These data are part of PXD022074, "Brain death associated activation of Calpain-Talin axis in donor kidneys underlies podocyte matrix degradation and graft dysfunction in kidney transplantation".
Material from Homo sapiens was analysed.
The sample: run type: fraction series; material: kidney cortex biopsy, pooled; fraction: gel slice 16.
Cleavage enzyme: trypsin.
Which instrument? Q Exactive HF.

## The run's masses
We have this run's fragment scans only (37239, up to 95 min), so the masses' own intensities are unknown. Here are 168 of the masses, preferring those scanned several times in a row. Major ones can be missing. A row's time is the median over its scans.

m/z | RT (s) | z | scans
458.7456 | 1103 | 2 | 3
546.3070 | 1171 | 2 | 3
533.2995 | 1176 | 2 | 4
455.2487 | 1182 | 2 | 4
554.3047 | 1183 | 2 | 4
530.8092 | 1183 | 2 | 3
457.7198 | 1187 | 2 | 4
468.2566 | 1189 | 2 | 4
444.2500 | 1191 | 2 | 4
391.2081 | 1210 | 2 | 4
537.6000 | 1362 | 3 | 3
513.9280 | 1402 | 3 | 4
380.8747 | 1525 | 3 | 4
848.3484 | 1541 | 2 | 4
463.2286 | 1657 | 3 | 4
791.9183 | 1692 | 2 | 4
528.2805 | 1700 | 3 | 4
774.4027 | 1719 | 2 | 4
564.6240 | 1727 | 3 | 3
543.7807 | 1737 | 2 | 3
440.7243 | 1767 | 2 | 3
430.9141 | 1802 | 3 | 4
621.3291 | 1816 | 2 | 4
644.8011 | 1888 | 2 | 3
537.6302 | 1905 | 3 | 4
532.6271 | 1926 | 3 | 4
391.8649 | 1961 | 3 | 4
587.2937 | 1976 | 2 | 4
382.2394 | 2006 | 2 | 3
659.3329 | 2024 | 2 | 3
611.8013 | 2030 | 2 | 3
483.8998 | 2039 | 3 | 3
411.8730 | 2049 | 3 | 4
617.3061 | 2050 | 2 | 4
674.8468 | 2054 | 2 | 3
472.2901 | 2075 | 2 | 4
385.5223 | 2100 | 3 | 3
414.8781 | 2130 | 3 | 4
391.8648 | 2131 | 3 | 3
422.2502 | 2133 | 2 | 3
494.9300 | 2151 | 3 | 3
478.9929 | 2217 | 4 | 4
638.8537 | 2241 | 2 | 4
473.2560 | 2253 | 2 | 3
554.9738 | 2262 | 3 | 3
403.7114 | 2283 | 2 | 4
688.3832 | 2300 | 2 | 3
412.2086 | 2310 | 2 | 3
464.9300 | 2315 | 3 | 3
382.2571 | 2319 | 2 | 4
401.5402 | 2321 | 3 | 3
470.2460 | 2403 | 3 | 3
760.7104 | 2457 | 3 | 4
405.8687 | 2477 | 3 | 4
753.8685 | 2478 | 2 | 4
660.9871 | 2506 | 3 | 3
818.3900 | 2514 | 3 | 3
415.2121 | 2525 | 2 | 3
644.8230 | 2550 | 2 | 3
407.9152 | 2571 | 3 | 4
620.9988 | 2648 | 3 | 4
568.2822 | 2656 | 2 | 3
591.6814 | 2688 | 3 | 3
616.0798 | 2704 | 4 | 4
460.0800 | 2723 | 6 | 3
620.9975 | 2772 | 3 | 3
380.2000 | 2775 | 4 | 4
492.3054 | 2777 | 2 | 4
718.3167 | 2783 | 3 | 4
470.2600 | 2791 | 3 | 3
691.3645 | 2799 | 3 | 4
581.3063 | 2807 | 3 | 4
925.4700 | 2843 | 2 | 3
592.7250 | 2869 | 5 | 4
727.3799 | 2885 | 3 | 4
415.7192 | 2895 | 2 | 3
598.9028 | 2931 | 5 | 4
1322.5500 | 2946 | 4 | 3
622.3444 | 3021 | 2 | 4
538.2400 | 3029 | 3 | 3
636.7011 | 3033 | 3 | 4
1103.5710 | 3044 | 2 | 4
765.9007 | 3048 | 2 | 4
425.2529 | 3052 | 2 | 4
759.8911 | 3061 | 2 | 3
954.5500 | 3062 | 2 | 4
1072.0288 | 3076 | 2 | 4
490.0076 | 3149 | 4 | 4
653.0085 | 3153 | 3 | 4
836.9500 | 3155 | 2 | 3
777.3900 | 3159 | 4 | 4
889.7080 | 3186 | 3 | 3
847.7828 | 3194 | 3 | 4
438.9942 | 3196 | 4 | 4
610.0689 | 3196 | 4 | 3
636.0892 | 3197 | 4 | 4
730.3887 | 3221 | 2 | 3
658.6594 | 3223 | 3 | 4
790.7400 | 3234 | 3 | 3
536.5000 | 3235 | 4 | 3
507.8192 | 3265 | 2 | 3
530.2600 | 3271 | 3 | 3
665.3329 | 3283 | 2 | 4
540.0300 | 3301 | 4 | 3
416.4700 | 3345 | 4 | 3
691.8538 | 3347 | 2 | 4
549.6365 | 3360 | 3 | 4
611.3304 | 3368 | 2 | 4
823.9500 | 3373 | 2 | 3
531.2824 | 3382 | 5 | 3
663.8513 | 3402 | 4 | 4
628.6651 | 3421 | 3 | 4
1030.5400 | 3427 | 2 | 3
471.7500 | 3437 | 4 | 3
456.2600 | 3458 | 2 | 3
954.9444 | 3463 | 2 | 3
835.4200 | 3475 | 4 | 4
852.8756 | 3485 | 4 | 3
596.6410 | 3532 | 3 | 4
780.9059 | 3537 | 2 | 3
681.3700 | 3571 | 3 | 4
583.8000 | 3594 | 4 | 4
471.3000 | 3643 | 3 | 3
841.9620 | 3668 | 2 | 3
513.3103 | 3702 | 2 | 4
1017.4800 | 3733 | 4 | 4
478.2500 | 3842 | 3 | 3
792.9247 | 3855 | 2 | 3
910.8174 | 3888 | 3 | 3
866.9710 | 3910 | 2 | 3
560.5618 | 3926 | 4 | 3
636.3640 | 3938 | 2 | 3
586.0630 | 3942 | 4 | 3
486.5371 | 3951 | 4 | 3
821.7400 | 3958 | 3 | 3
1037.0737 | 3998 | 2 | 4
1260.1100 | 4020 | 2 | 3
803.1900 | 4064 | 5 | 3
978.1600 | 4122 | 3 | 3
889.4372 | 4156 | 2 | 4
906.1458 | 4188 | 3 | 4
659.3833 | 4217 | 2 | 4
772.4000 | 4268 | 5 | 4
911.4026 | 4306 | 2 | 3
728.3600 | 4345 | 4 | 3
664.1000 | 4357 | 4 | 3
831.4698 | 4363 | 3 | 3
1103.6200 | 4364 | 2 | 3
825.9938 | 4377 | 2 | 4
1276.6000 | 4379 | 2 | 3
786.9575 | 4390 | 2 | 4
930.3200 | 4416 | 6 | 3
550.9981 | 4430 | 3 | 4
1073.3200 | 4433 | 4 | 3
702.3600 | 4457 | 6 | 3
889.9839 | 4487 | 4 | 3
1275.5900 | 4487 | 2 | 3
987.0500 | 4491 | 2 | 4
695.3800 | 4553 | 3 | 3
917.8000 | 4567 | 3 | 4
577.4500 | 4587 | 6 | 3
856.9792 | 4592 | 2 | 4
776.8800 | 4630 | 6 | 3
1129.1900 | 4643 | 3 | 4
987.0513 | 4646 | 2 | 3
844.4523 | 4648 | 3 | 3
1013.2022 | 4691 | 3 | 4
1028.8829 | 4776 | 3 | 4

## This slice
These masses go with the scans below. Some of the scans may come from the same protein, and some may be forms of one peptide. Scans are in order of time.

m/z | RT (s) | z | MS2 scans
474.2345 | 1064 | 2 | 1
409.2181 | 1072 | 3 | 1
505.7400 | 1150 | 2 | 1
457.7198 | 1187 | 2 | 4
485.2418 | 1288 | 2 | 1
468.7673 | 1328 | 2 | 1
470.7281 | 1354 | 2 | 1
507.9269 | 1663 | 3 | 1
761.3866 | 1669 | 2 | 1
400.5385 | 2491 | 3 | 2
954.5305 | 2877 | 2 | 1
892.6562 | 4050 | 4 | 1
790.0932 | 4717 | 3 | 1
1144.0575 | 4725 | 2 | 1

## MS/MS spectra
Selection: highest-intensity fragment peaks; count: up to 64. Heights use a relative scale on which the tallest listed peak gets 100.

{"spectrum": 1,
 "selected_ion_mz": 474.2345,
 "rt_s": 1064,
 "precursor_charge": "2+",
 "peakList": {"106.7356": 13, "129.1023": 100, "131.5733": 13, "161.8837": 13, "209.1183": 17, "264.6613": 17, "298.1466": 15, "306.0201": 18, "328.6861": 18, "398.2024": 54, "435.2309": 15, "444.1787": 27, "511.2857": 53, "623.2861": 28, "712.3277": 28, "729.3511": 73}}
Labelled peaks: b4 at 398.2024; b5 at 511.2857
Candidate peptides:
1. KDGPLDM(+15.99)R (confidence 0.85)
From: 12S rRNA N(4)-cytidine methyltransferase METTL15 (METTL15, A6NJ78)

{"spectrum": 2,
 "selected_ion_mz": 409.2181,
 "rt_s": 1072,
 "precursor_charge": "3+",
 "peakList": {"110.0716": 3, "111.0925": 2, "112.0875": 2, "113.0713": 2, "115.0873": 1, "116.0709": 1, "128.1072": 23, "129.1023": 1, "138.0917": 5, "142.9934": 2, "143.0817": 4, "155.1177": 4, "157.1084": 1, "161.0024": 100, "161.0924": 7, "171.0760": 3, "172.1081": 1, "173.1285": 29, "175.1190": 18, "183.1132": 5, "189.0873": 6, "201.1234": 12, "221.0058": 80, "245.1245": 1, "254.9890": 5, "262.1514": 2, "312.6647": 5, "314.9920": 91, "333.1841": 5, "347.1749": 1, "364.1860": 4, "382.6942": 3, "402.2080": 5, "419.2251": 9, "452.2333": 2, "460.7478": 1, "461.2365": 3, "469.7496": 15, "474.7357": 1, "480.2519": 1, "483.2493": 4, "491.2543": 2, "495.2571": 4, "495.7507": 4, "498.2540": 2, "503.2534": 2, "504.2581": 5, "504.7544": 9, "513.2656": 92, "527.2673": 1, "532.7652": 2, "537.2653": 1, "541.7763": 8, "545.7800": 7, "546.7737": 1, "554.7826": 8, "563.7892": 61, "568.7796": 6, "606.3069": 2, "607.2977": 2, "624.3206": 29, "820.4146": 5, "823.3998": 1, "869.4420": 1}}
Labelled peaks: y10(2+) at 513.2656; y11(2+) at 563.7892; y6 at 624.3206; a2 at 173.1285; y1 at 175.1190; y9(2+) at 469.7496; b2 at 201.1234; y8(2+) at 419.2251; y10-NH3(2+) at 504.7544; y11-H2O(2+) at 554.7826; internal TS-CO at 161.0924; internal TS at 189.0873; y10-H2O(2+) at 504.2581; y8-NH3 at 820.4146; internal STGR at 402.2080; b2-H2O at 183.1132; y6(2+) at 312.6647; y3 at 333.1841; y9-NH3(2+) at 461.2365; Imm-H at 110.0716; internal TS-H2O at 171.0760; y2 at 262.1514; y6-NH3 at 607.2977; y6-H2O at 606.3069; y4-H2O at 452.2333; Imm-R-NH3 at 112.0875; y9-H2O(2+) at 460.7478; y2-NH3 at 245.1245; y5 at 527.2673; y1-H2O at 157.1084
Candidate peptides:
1. VTSTGRPGHASR (confidence 0.99)
From: Aminoacylase-1 (ACY1, Q03154)

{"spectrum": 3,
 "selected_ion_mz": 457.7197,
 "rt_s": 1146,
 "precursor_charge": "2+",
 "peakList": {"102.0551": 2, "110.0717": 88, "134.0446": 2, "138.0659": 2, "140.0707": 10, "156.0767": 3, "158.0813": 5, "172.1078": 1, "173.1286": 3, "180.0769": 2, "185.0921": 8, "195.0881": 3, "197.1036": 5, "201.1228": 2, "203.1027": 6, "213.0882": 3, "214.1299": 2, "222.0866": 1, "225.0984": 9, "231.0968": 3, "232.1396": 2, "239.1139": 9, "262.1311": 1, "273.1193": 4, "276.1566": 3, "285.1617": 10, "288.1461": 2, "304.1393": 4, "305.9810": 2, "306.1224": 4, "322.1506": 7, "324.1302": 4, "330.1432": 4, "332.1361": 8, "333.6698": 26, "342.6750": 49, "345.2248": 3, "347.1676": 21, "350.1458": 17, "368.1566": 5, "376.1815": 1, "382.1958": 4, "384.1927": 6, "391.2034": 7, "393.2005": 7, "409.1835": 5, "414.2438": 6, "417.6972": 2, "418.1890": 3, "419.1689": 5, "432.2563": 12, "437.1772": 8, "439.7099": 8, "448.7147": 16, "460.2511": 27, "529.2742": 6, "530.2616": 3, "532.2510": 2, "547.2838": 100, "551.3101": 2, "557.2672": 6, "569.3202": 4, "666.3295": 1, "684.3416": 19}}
Labelled peaks: y5 at 547.2838; Imm-H at 110.0717; y6(2+) at 342.6750; y4 at 460.2511; y6-H2O(2+) at 333.6698; y3 at 347.1676; y6 at 684.3416; b3-H2O at 350.1458; p-H2O(2+) at 448.7147; internal TH at 239.1139; internal HS at 225.0984; b4-H2O at 437.1772; y7(2+) at 393.2005; b7(2+) at 391.2034; internal SIGR at 414.2438; y7-H2O(2+) at 384.1927; a2 at 203.1027; y5-H2O at 529.2742; b3 at 368.1566; internal HS-CO at 197.1036; y3-NH3 at 330.1432; b7-H2O(2+) at 382.1958; y2-NH3 at 273.1193; b2-H2O at 213.0882; y5-NH3 at 530.2616; internal SI-CO at 173.1286; b2 at 231.0968; a1 at 102.0551; internal GR at 214.1299; internal SI at 201.1228; y1 at 134.0446; y6-H2O at 666.3295
Candidate peptides:
1. ETHSIGRD (confidence 0.99)
From: Ester hydrolase C11orf54 (C11orf54, Q9H0W9)

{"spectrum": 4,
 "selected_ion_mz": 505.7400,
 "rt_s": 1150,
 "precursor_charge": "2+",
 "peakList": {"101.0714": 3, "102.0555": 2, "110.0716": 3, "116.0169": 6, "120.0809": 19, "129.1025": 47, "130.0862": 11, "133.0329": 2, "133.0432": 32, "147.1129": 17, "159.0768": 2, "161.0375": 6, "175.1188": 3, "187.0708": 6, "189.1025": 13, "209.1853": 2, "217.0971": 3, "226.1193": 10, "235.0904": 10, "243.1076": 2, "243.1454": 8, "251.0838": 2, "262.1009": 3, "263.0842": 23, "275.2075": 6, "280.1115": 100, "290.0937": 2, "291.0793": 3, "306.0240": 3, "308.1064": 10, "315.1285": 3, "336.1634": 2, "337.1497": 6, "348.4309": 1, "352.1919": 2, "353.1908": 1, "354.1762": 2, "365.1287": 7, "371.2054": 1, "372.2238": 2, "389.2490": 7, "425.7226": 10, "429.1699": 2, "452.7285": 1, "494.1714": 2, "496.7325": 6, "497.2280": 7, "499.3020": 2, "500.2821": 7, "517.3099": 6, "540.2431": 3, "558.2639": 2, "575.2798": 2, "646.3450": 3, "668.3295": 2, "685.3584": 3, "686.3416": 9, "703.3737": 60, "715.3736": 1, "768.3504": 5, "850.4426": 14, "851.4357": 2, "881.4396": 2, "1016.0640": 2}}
Labelled peaks: a2 at 280.1115; y6 at 703.3737; y1-H2O at 129.1025; a1 at 133.0432; Imm-F at 120.0809; y1 at 147.1129; y7 at 850.4426; y1-NH3 at 130.0862; b2 at 308.1064; y7(2+) at 425.7226; y6-NH3 at 686.3416; internal NK at 243.1454; p-NH3(2+) at 497.2280; y4-NH3 at 500.2821; y3 at 389.2490; b3 at 365.1287; y2 at 275.2075; internal GE at 187.0708; p-H2O(2+) at 496.7325; y4 at 517.3099; Imm-Q at 101.0714; internal GEQ at 315.1285; y6-H2O at 685.3584; y5 at 646.3450; internal GEQN at 429.1699; y6(2+) at 352.1919; internal GE-CO at 159.0768; internal QN at 243.1076; y3-NH3 at 372.2238; y4-H2O at 499.3020; b2-H2O at 290.0937; Imm-E at 102.0555; b4 at 494.1714; internal QNK at 371.2054
Candidate peptides:
1. C(+57.02)FGEQNKK (confidence 0.99)
From: Aminoacyl tRNA synthase complex-interacting multifunctional protein 2 (AIMP2, Q13155)

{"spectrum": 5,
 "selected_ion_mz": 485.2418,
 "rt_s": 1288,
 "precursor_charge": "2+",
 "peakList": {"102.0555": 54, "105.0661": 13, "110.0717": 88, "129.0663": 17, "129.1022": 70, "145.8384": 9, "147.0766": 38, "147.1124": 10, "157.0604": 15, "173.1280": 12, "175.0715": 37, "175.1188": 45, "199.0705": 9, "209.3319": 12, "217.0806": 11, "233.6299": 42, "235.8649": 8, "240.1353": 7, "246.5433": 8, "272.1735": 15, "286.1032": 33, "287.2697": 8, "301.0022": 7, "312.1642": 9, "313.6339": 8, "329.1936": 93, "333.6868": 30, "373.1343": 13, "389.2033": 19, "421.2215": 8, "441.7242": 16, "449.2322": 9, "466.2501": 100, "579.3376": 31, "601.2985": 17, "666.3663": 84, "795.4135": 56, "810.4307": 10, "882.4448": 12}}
Labelled peaks: y4 at 466.2501; y3 at 329.1936; Imm-H at 110.0717; y6 at 666.3663; y7 at 795.4135; Imm-E at 102.0555; y1 at 175.1188; y4(2+) at 233.6299; a2 at 147.0766; b2 at 175.0715; b3-H2O at 286.1032; y5 at 579.3376; y6(2+) at 333.6868; y7-H2O(2+) at 389.2033; y8(2+) at 441.7242; b2-H2O at 157.0604; y2 at 272.1735; b4-H2O at 373.1343; y8 at 882.4448; internal SE at 217.0806; internal SE-H2O at 199.0705; y4-NH3 at 449.2322; y3-NH3 at 312.1642
Candidate peptides:
1. SSESLHGPR (confidence 0.99)
From: Lys-63-specific deubiquitinase BRCC36 (BRCC3, P46736)

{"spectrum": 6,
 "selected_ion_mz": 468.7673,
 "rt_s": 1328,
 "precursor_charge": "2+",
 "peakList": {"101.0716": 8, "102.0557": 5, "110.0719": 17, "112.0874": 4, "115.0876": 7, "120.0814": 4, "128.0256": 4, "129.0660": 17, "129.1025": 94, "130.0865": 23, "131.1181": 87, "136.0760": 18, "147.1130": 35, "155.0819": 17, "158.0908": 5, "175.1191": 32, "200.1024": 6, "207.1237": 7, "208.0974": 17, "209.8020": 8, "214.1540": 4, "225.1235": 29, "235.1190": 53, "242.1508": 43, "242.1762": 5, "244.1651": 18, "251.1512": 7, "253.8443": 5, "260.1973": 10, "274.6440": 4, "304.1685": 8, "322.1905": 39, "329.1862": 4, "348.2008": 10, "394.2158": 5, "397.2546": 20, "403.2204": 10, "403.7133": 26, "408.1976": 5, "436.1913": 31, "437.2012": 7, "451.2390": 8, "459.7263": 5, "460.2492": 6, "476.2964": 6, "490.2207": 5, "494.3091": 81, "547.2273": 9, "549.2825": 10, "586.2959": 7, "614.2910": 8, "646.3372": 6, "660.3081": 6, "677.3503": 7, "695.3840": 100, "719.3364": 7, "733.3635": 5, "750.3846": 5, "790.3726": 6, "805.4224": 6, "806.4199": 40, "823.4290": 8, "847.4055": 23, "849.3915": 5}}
Labelled peaks: y6 at 695.3840; y1-H2O at 129.1025; y4 at 494.3091; internal PH at 235.1190; b2 at 242.1508; y7-NH3 at 806.4199; y1 at 147.1130; internal SNPH at 436.1913; b2-NH3 at 225.1235; y7-NH3(2+) at 403.7133; y1-NH3 at 130.0865; y3 at 397.2546; Imm-H at 110.0719; y6(2+) at 348.2008; y2 at 260.1973; y7-H2O(2+) at 403.2204; Imm-Q at 101.0716; internal PH-CO at 207.1237; internal HL at 251.1512; y4-H2O at 476.2964; p-NH3(2+) at 460.2492; y7-H2O at 805.4224; b6-NH3 at 660.3081; b3 at 329.1862; a2 at 214.1540
Candidate peptides:
1. LQSNPHLK (confidence 0.99)
From: Aminoacylase-1 (ACY1, Q03154)

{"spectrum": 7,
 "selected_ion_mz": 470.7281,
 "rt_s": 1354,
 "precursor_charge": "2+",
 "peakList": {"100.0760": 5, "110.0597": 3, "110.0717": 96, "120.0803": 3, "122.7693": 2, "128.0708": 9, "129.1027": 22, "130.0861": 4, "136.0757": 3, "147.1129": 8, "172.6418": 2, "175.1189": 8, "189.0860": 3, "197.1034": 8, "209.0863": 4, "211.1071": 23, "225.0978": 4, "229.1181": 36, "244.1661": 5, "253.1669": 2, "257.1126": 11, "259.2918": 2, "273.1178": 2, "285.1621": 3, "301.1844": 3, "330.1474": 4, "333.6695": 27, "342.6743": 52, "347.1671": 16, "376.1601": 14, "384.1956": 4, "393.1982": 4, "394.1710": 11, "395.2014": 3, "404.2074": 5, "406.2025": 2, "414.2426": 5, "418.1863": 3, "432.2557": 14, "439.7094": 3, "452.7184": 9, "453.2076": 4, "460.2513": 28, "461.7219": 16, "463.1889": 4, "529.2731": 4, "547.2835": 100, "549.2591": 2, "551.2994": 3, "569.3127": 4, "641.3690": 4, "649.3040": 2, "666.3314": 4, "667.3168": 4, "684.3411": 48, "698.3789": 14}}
Compared with scan 3, the neutral mass is about 26.02 Da heavier. Shared peaks include that scan's y3, y4, y5, y6, y6(2+) and y7(2+). Moved by the same mass, divided by the ion's charge: that scan's b2 to 257.1126, b3 to 394.1710, b7(2+) to 404.2074.
Labelled peaks: y5 at 547.2835; Imm-H at 110.0717; y6(2+) at 342.6743; y6 at 684.3411; a2 at 229.1181; y4 at 460.2513; y6-H2O(2+) at 333.6695; p-H2O(2+) at 461.7219; y3 at 347.1671; b3-H2O at 376.1601; b2 at 257.1126; b3 at 394.1710; a1 at 128.0708; internal HS-CO at 197.1034; b7(2+) at 404.2074; internal SIGR at 414.2426; y7(2+) at 393.1982; y5-H2O at 529.2731; b4-H2O at 463.1889; y7-H2O(2+) at 384.1956; y6-NH3 at 667.3168; internal HS at 225.0978; y6-H2O at 666.3314; b7-H2O(2+) at 395.2014; y2-NH3 at 273.1178
Candidate peptides:
1. (+26.02)-ETHSIGRD (confidence 0.85)
From: Ester hydrolase C11orf54 (C11orf54, Q9H0W9)

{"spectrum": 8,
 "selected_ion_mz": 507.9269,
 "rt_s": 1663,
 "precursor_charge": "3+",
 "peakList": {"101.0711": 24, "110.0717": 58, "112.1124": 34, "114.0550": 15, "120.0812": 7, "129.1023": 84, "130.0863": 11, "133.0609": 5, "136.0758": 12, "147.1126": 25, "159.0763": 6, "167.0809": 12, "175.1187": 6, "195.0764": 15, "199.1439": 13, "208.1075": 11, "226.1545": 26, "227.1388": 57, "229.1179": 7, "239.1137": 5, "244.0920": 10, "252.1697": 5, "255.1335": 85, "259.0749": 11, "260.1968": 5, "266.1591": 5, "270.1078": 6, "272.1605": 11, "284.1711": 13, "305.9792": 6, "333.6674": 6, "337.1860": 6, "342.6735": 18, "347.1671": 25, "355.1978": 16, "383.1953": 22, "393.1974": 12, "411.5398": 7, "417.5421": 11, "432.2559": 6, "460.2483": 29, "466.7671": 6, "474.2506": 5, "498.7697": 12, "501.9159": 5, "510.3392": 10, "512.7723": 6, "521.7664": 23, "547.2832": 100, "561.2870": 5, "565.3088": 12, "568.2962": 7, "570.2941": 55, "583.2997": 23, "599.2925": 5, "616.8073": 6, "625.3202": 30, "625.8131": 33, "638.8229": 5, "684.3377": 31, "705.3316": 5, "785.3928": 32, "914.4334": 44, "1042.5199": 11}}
Relative to scan 7, this peptide measures about 581.32 Da heavier. The peaks in common include that scan's y3, y4, y5, y6, y6(2+) and y7(2+).
Labelled peaks: y5 at 547.2832; b2 at 255.1335; Imm-H at 110.0717; a2 at 227.1388; y10(2+) at 570.2941; y8 at 914.4334; a1 at 112.1124; y11-NH3(2+) at 625.8131; y7 at 785.3928; y6 at 684.3377; y11-H2O(2+) at 625.3202; y4 at 460.2483; internal PK at 226.1545; y3 at 347.1671; Imm-Q at 101.0711; y9(2+) at 521.7664; b3 at 383.1953; y6(2+) at 342.6735; a3 at 355.1978; y7(2+) at 393.1974; y9 at 1042.5199; internal DQ at 244.0920; b11(2+) at 616.8073; y6-H2O(2+) at 333.6674; y10-H2O(2+) at 561.2870; internal TH at 239.1137; p-H2O(3+) at 501.9159
Candidate peptides:
1. (+26.02)-IDQPKETHSIGRD (confidence 0.85)
From: Ester hydrolase C11orf54 (C11orf54, Q9H0W9)

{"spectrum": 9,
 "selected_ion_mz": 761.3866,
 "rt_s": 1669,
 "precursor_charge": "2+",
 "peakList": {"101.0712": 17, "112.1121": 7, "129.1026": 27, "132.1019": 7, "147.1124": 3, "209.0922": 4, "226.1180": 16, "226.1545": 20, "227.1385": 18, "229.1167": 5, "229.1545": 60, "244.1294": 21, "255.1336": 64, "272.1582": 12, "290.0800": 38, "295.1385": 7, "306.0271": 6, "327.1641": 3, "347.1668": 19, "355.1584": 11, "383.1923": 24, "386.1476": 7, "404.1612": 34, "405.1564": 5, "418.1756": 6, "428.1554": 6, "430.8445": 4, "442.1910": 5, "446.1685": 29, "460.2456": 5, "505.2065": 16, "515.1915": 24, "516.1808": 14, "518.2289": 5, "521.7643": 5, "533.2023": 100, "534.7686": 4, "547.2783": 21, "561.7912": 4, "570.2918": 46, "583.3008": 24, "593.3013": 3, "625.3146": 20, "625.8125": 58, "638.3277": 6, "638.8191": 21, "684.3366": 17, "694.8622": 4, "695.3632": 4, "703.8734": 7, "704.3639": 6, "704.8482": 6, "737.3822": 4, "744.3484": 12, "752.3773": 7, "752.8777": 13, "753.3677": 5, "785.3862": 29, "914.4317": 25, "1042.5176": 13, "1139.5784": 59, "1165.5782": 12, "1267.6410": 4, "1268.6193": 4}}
Same neutral mass as scan 8, in a different charge state and at about the same time. Shared peaks include scan 8's y4, y5, y6, y7, y8, y9, y9(2+) and y10(2+).
Labelled peaks: b2 at 255.1336; y10 at 1139.5784; y11-NH3(2+) at 625.8125; y10(2+) at 570.2918; y7 at 785.3862; y8 at 914.4317; b3 at 383.1923; y5 at 547.2783; y11-H2O(2+) at 625.3146; internal PK at 226.1545; y3 at 347.1668; a2 at 227.1385; Imm-Q at 101.0712; y6 at 684.3366; internal QP at 226.1180; y9 at 1042.5176; p-NH3(2+) at 752.8777; p-H2O(2+) at 752.3773; a1 at 112.1121; y4 at 460.2456; y9(2+) at 521.7643; b12(2+) isotope at 695.3632; y11 at 1267.6410; b12(2+) at 694.8622; b6 at 737.3822; internal PKETH at 593.3013
Candidate peptides:
1. (+26.02)-IDQPKETHSIGRD (confidence 0.55)
From: Ester hydrolase C11orf54 (C11orf54, Q9H0W9), if the peptide is right

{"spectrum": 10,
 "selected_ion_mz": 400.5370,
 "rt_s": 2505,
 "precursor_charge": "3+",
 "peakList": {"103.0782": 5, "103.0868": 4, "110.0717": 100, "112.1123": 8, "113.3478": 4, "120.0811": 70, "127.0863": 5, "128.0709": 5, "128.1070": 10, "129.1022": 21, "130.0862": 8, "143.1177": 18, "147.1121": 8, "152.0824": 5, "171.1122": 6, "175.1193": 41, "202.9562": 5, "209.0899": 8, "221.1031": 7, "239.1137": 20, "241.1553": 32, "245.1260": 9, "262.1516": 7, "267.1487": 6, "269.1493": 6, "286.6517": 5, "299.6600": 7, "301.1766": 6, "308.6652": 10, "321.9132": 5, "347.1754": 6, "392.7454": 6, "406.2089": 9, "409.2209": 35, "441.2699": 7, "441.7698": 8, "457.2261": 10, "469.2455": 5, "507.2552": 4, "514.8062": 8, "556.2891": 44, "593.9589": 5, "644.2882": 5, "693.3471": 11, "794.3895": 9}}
Labelled peaks: Imm-H at 110.0717; Imm-F at 120.0811; y4 at 556.2891; y1 at 175.1193; y3 at 409.2209; a2 at 241.1553; internal HT at 239.1137; y5 at 693.3471; y7-H2O(2+) at 457.2261; y6 at 794.3895; y2-NH3 at 245.1260; b3 at 406.2089; a1 at 112.1123; y2 at 262.1516; internal HT-H2O at 221.1031; b2 at 269.1493; y5(2+) at 347.1754; b4 at 507.2552
Candidate peptides:
1. (+26.02)-LEHTHFFSR (confidence 0.85)
From: Ester hydrolase C11orf54 (C11orf54, Q9H0W9)

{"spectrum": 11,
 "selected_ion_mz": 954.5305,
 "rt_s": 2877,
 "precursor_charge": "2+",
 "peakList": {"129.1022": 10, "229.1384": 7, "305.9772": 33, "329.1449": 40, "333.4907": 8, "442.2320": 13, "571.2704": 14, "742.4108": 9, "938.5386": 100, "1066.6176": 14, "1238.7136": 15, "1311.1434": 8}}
Labelled peaks: y9 at 938.5386; b3 at 329.1449; y12 at 1238.7136; y10 at 1066.6176; b5 at 571.2704; b4 at 442.2320; y7 at 742.4108
Candidate peptides:
1. DVNLEVTAKPVPLNSGVR (confidence 0.90)
From: N-myc-interactor (NMI, Q13287)

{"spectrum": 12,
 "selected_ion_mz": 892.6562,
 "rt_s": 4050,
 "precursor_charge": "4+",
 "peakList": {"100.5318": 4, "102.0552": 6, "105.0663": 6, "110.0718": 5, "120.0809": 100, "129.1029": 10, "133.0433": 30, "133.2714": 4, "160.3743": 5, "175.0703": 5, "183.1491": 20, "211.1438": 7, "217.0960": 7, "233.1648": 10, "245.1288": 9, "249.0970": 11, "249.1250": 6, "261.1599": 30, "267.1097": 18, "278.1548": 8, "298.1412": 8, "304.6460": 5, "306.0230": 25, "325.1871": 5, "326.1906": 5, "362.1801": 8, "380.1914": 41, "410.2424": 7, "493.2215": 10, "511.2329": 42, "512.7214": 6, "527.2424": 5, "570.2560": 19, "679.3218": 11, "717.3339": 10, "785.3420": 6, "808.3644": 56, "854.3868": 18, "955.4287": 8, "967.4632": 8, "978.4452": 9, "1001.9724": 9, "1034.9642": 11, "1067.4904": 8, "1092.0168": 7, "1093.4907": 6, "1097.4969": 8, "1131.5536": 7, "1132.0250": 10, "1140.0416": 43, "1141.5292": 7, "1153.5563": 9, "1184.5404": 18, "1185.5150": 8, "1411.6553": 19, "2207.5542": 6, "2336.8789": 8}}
Labelled peaks: Imm-F at 120.0809; b7 at 808.3644; y18(2+) at 1140.0416; b4 at 511.2329; b3 at 380.1914; Imm-C(cam) at 133.0433; internal PL-CO at 183.1491; y4 at 570.2560; y6 at 854.3868; b2 at 267.1097; b2-H2O at 249.0970; y16(2+) at 1034.9642; b6 at 679.3218; y5 at 717.3339; b4-H2O at 493.2215; y1-H2O at 129.1029; y8 at 1153.5563; y2 at 278.1548; b27(3+) at 1097.4969; b3-H2O at 362.1801; internal PAE at 298.1412; b8 at 955.4287; y7 at 967.4632; internal PL at 211.1438; b9-H2O(2+) at 512.7214; a1 at 102.0552; internal PLNSD at 527.2424; b5(2+) at 304.6460; internal SS at 175.0703; Imm-H at 110.0718; internal PLN at 325.1871
Candidate peptides:
1. (+42.01)-SHIMPAEFSSC(+57.02)PLNSDEEVNKWLHFYEMK (confidence 0.90)
From: Ester hydrolase C11orf54 (C11orf54, Q9H0W9)

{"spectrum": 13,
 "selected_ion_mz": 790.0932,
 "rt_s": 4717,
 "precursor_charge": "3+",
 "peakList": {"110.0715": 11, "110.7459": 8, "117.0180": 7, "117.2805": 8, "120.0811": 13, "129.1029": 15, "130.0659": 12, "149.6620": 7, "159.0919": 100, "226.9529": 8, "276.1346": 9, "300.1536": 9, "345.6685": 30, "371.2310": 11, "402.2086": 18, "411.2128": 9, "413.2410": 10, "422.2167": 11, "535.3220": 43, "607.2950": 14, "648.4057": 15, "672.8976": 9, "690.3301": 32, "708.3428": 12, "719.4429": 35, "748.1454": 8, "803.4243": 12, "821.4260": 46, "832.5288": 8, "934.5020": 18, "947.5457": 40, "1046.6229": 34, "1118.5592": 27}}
Labelled peaks: Imm-W at 159.0919; b8 at 821.4260; y4 at 535.3220; y8 at 947.5457; y6 at 719.4429; y9 at 1046.6229; b7-H2O at 690.3301; b7-H2O(2+) at 345.6685; b11-H2O at 1118.5592; b8-H2O(2+) at 402.2086; b9 at 934.5020; y1-H2O at 129.1029; y5 at 648.4057; b6 at 607.2950; Imm-F at 120.0811; b7 at 708.3428; b8-H2O at 803.4243; Imm-H at 110.0715; b4 at 422.2167; y3-NH3 at 371.2310; internal DIAI at 413.2410; b8(2+) at 411.2128; internal FQ at 276.1346; internal DIA at 300.1536; y7 at 832.5288
Candidate peptides:
1. HNAVNATLIDSWVDIAIFQLK (confidence 0.99)
From: Aminoacyl tRNA synthase complex-interacting multifunctional protein 2 (AIMP2, Q13155)

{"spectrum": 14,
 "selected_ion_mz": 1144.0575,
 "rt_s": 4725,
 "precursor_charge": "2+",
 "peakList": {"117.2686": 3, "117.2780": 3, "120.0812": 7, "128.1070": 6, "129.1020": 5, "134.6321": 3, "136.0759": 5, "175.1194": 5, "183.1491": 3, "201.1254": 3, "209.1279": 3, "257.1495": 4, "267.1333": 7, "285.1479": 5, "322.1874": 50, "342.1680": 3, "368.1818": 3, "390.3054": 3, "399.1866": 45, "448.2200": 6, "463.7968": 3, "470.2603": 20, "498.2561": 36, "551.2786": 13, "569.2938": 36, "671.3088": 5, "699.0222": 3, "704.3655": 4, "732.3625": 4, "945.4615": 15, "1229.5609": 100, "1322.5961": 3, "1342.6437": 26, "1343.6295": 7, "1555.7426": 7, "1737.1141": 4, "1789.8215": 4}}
Labelled peaks: y11 at 1229.5609; y2 at 322.1874; b4 at 399.1866; b6 at 569.2938; b5 at 498.2561; y12 at 1342.6437; a5 at 470.2603; b9 at 945.4615; b6-H2O at 551.2786; b2-H2O at 267.1333; y14 at 1555.7426; Imm-F at 120.0812; internal VAYN at 448.2200; a1 at 128.1070; y1 at 175.1194; Imm-Y at 136.0759; y5 at 671.3088; b2 at 285.1479; a7 at 704.3655; a2 at 257.1495; b7 at 732.3625; b3 at 342.1680
Candidate peptides:
1. (+42.01)-LEGGVAYNVIPATMSASFDFR (confidence 0.90)
From: Aminoacylase-1 (ACY1, Q03154)

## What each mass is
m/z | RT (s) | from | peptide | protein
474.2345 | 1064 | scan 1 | KDGPLDM(+15.99)R | METTL15
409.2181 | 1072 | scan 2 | VTSTGRPGHASR | ACY1
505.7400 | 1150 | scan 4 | C(+57.02)FGEQNKK | AIMP2
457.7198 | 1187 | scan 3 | ETHSIGRD | C11orf54
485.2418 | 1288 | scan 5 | SSESLHGPR | BRCC3
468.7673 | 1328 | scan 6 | LQSNPHLK | ACY1
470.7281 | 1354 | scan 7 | (+26.02)-ETHSIGRD | C11orf54
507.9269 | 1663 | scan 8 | (+26.02)-IDQPKETHSIGRD | C11orf54
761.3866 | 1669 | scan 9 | (+26.02)-IDQPKETHSIGRD (uncertain) | C11orf54, if the peptide is right
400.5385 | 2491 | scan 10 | (+26.02)-LEHTHFFSR | C11orf54
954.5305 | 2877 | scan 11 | DVNLEVTAKPVPLNSGVR | NMI
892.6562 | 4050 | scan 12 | (+42.01)-SHIMPAEFSSC(+57.02)PLNSDEEVNKWLHFYEMK | C11orf54
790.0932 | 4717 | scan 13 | HNAVNATLIDSWVDIAIFQLK | AIMP2
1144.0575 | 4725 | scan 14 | (+42.01)-LEGGVAYNVIPATMSASFDFR | ACY1

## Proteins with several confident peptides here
- Scans 2, 6 and 14: 3 peptides of Aminoacylase-1 (ACY1, Q03154). These scans cover residues 198-209, 237-244 and 256-276 of its 408 residues.
- Scans 3, 7, 8, 10 and 12: 4 peptides of Ester hydrolase C11orf54 (C11orf54, Q9H0W9). These scans cover residues 216-244, 264-272 and 303-315 of its 315 residues. Scan 9 may belong here too.
- Scans 4 and 13: 2 peptides of Aminoacyl tRNA synthase complex-interacting multifunctional protein 2 (AIMP2, Q13155). These scans cover residues 168-175 and 225-245 of its 320 residues.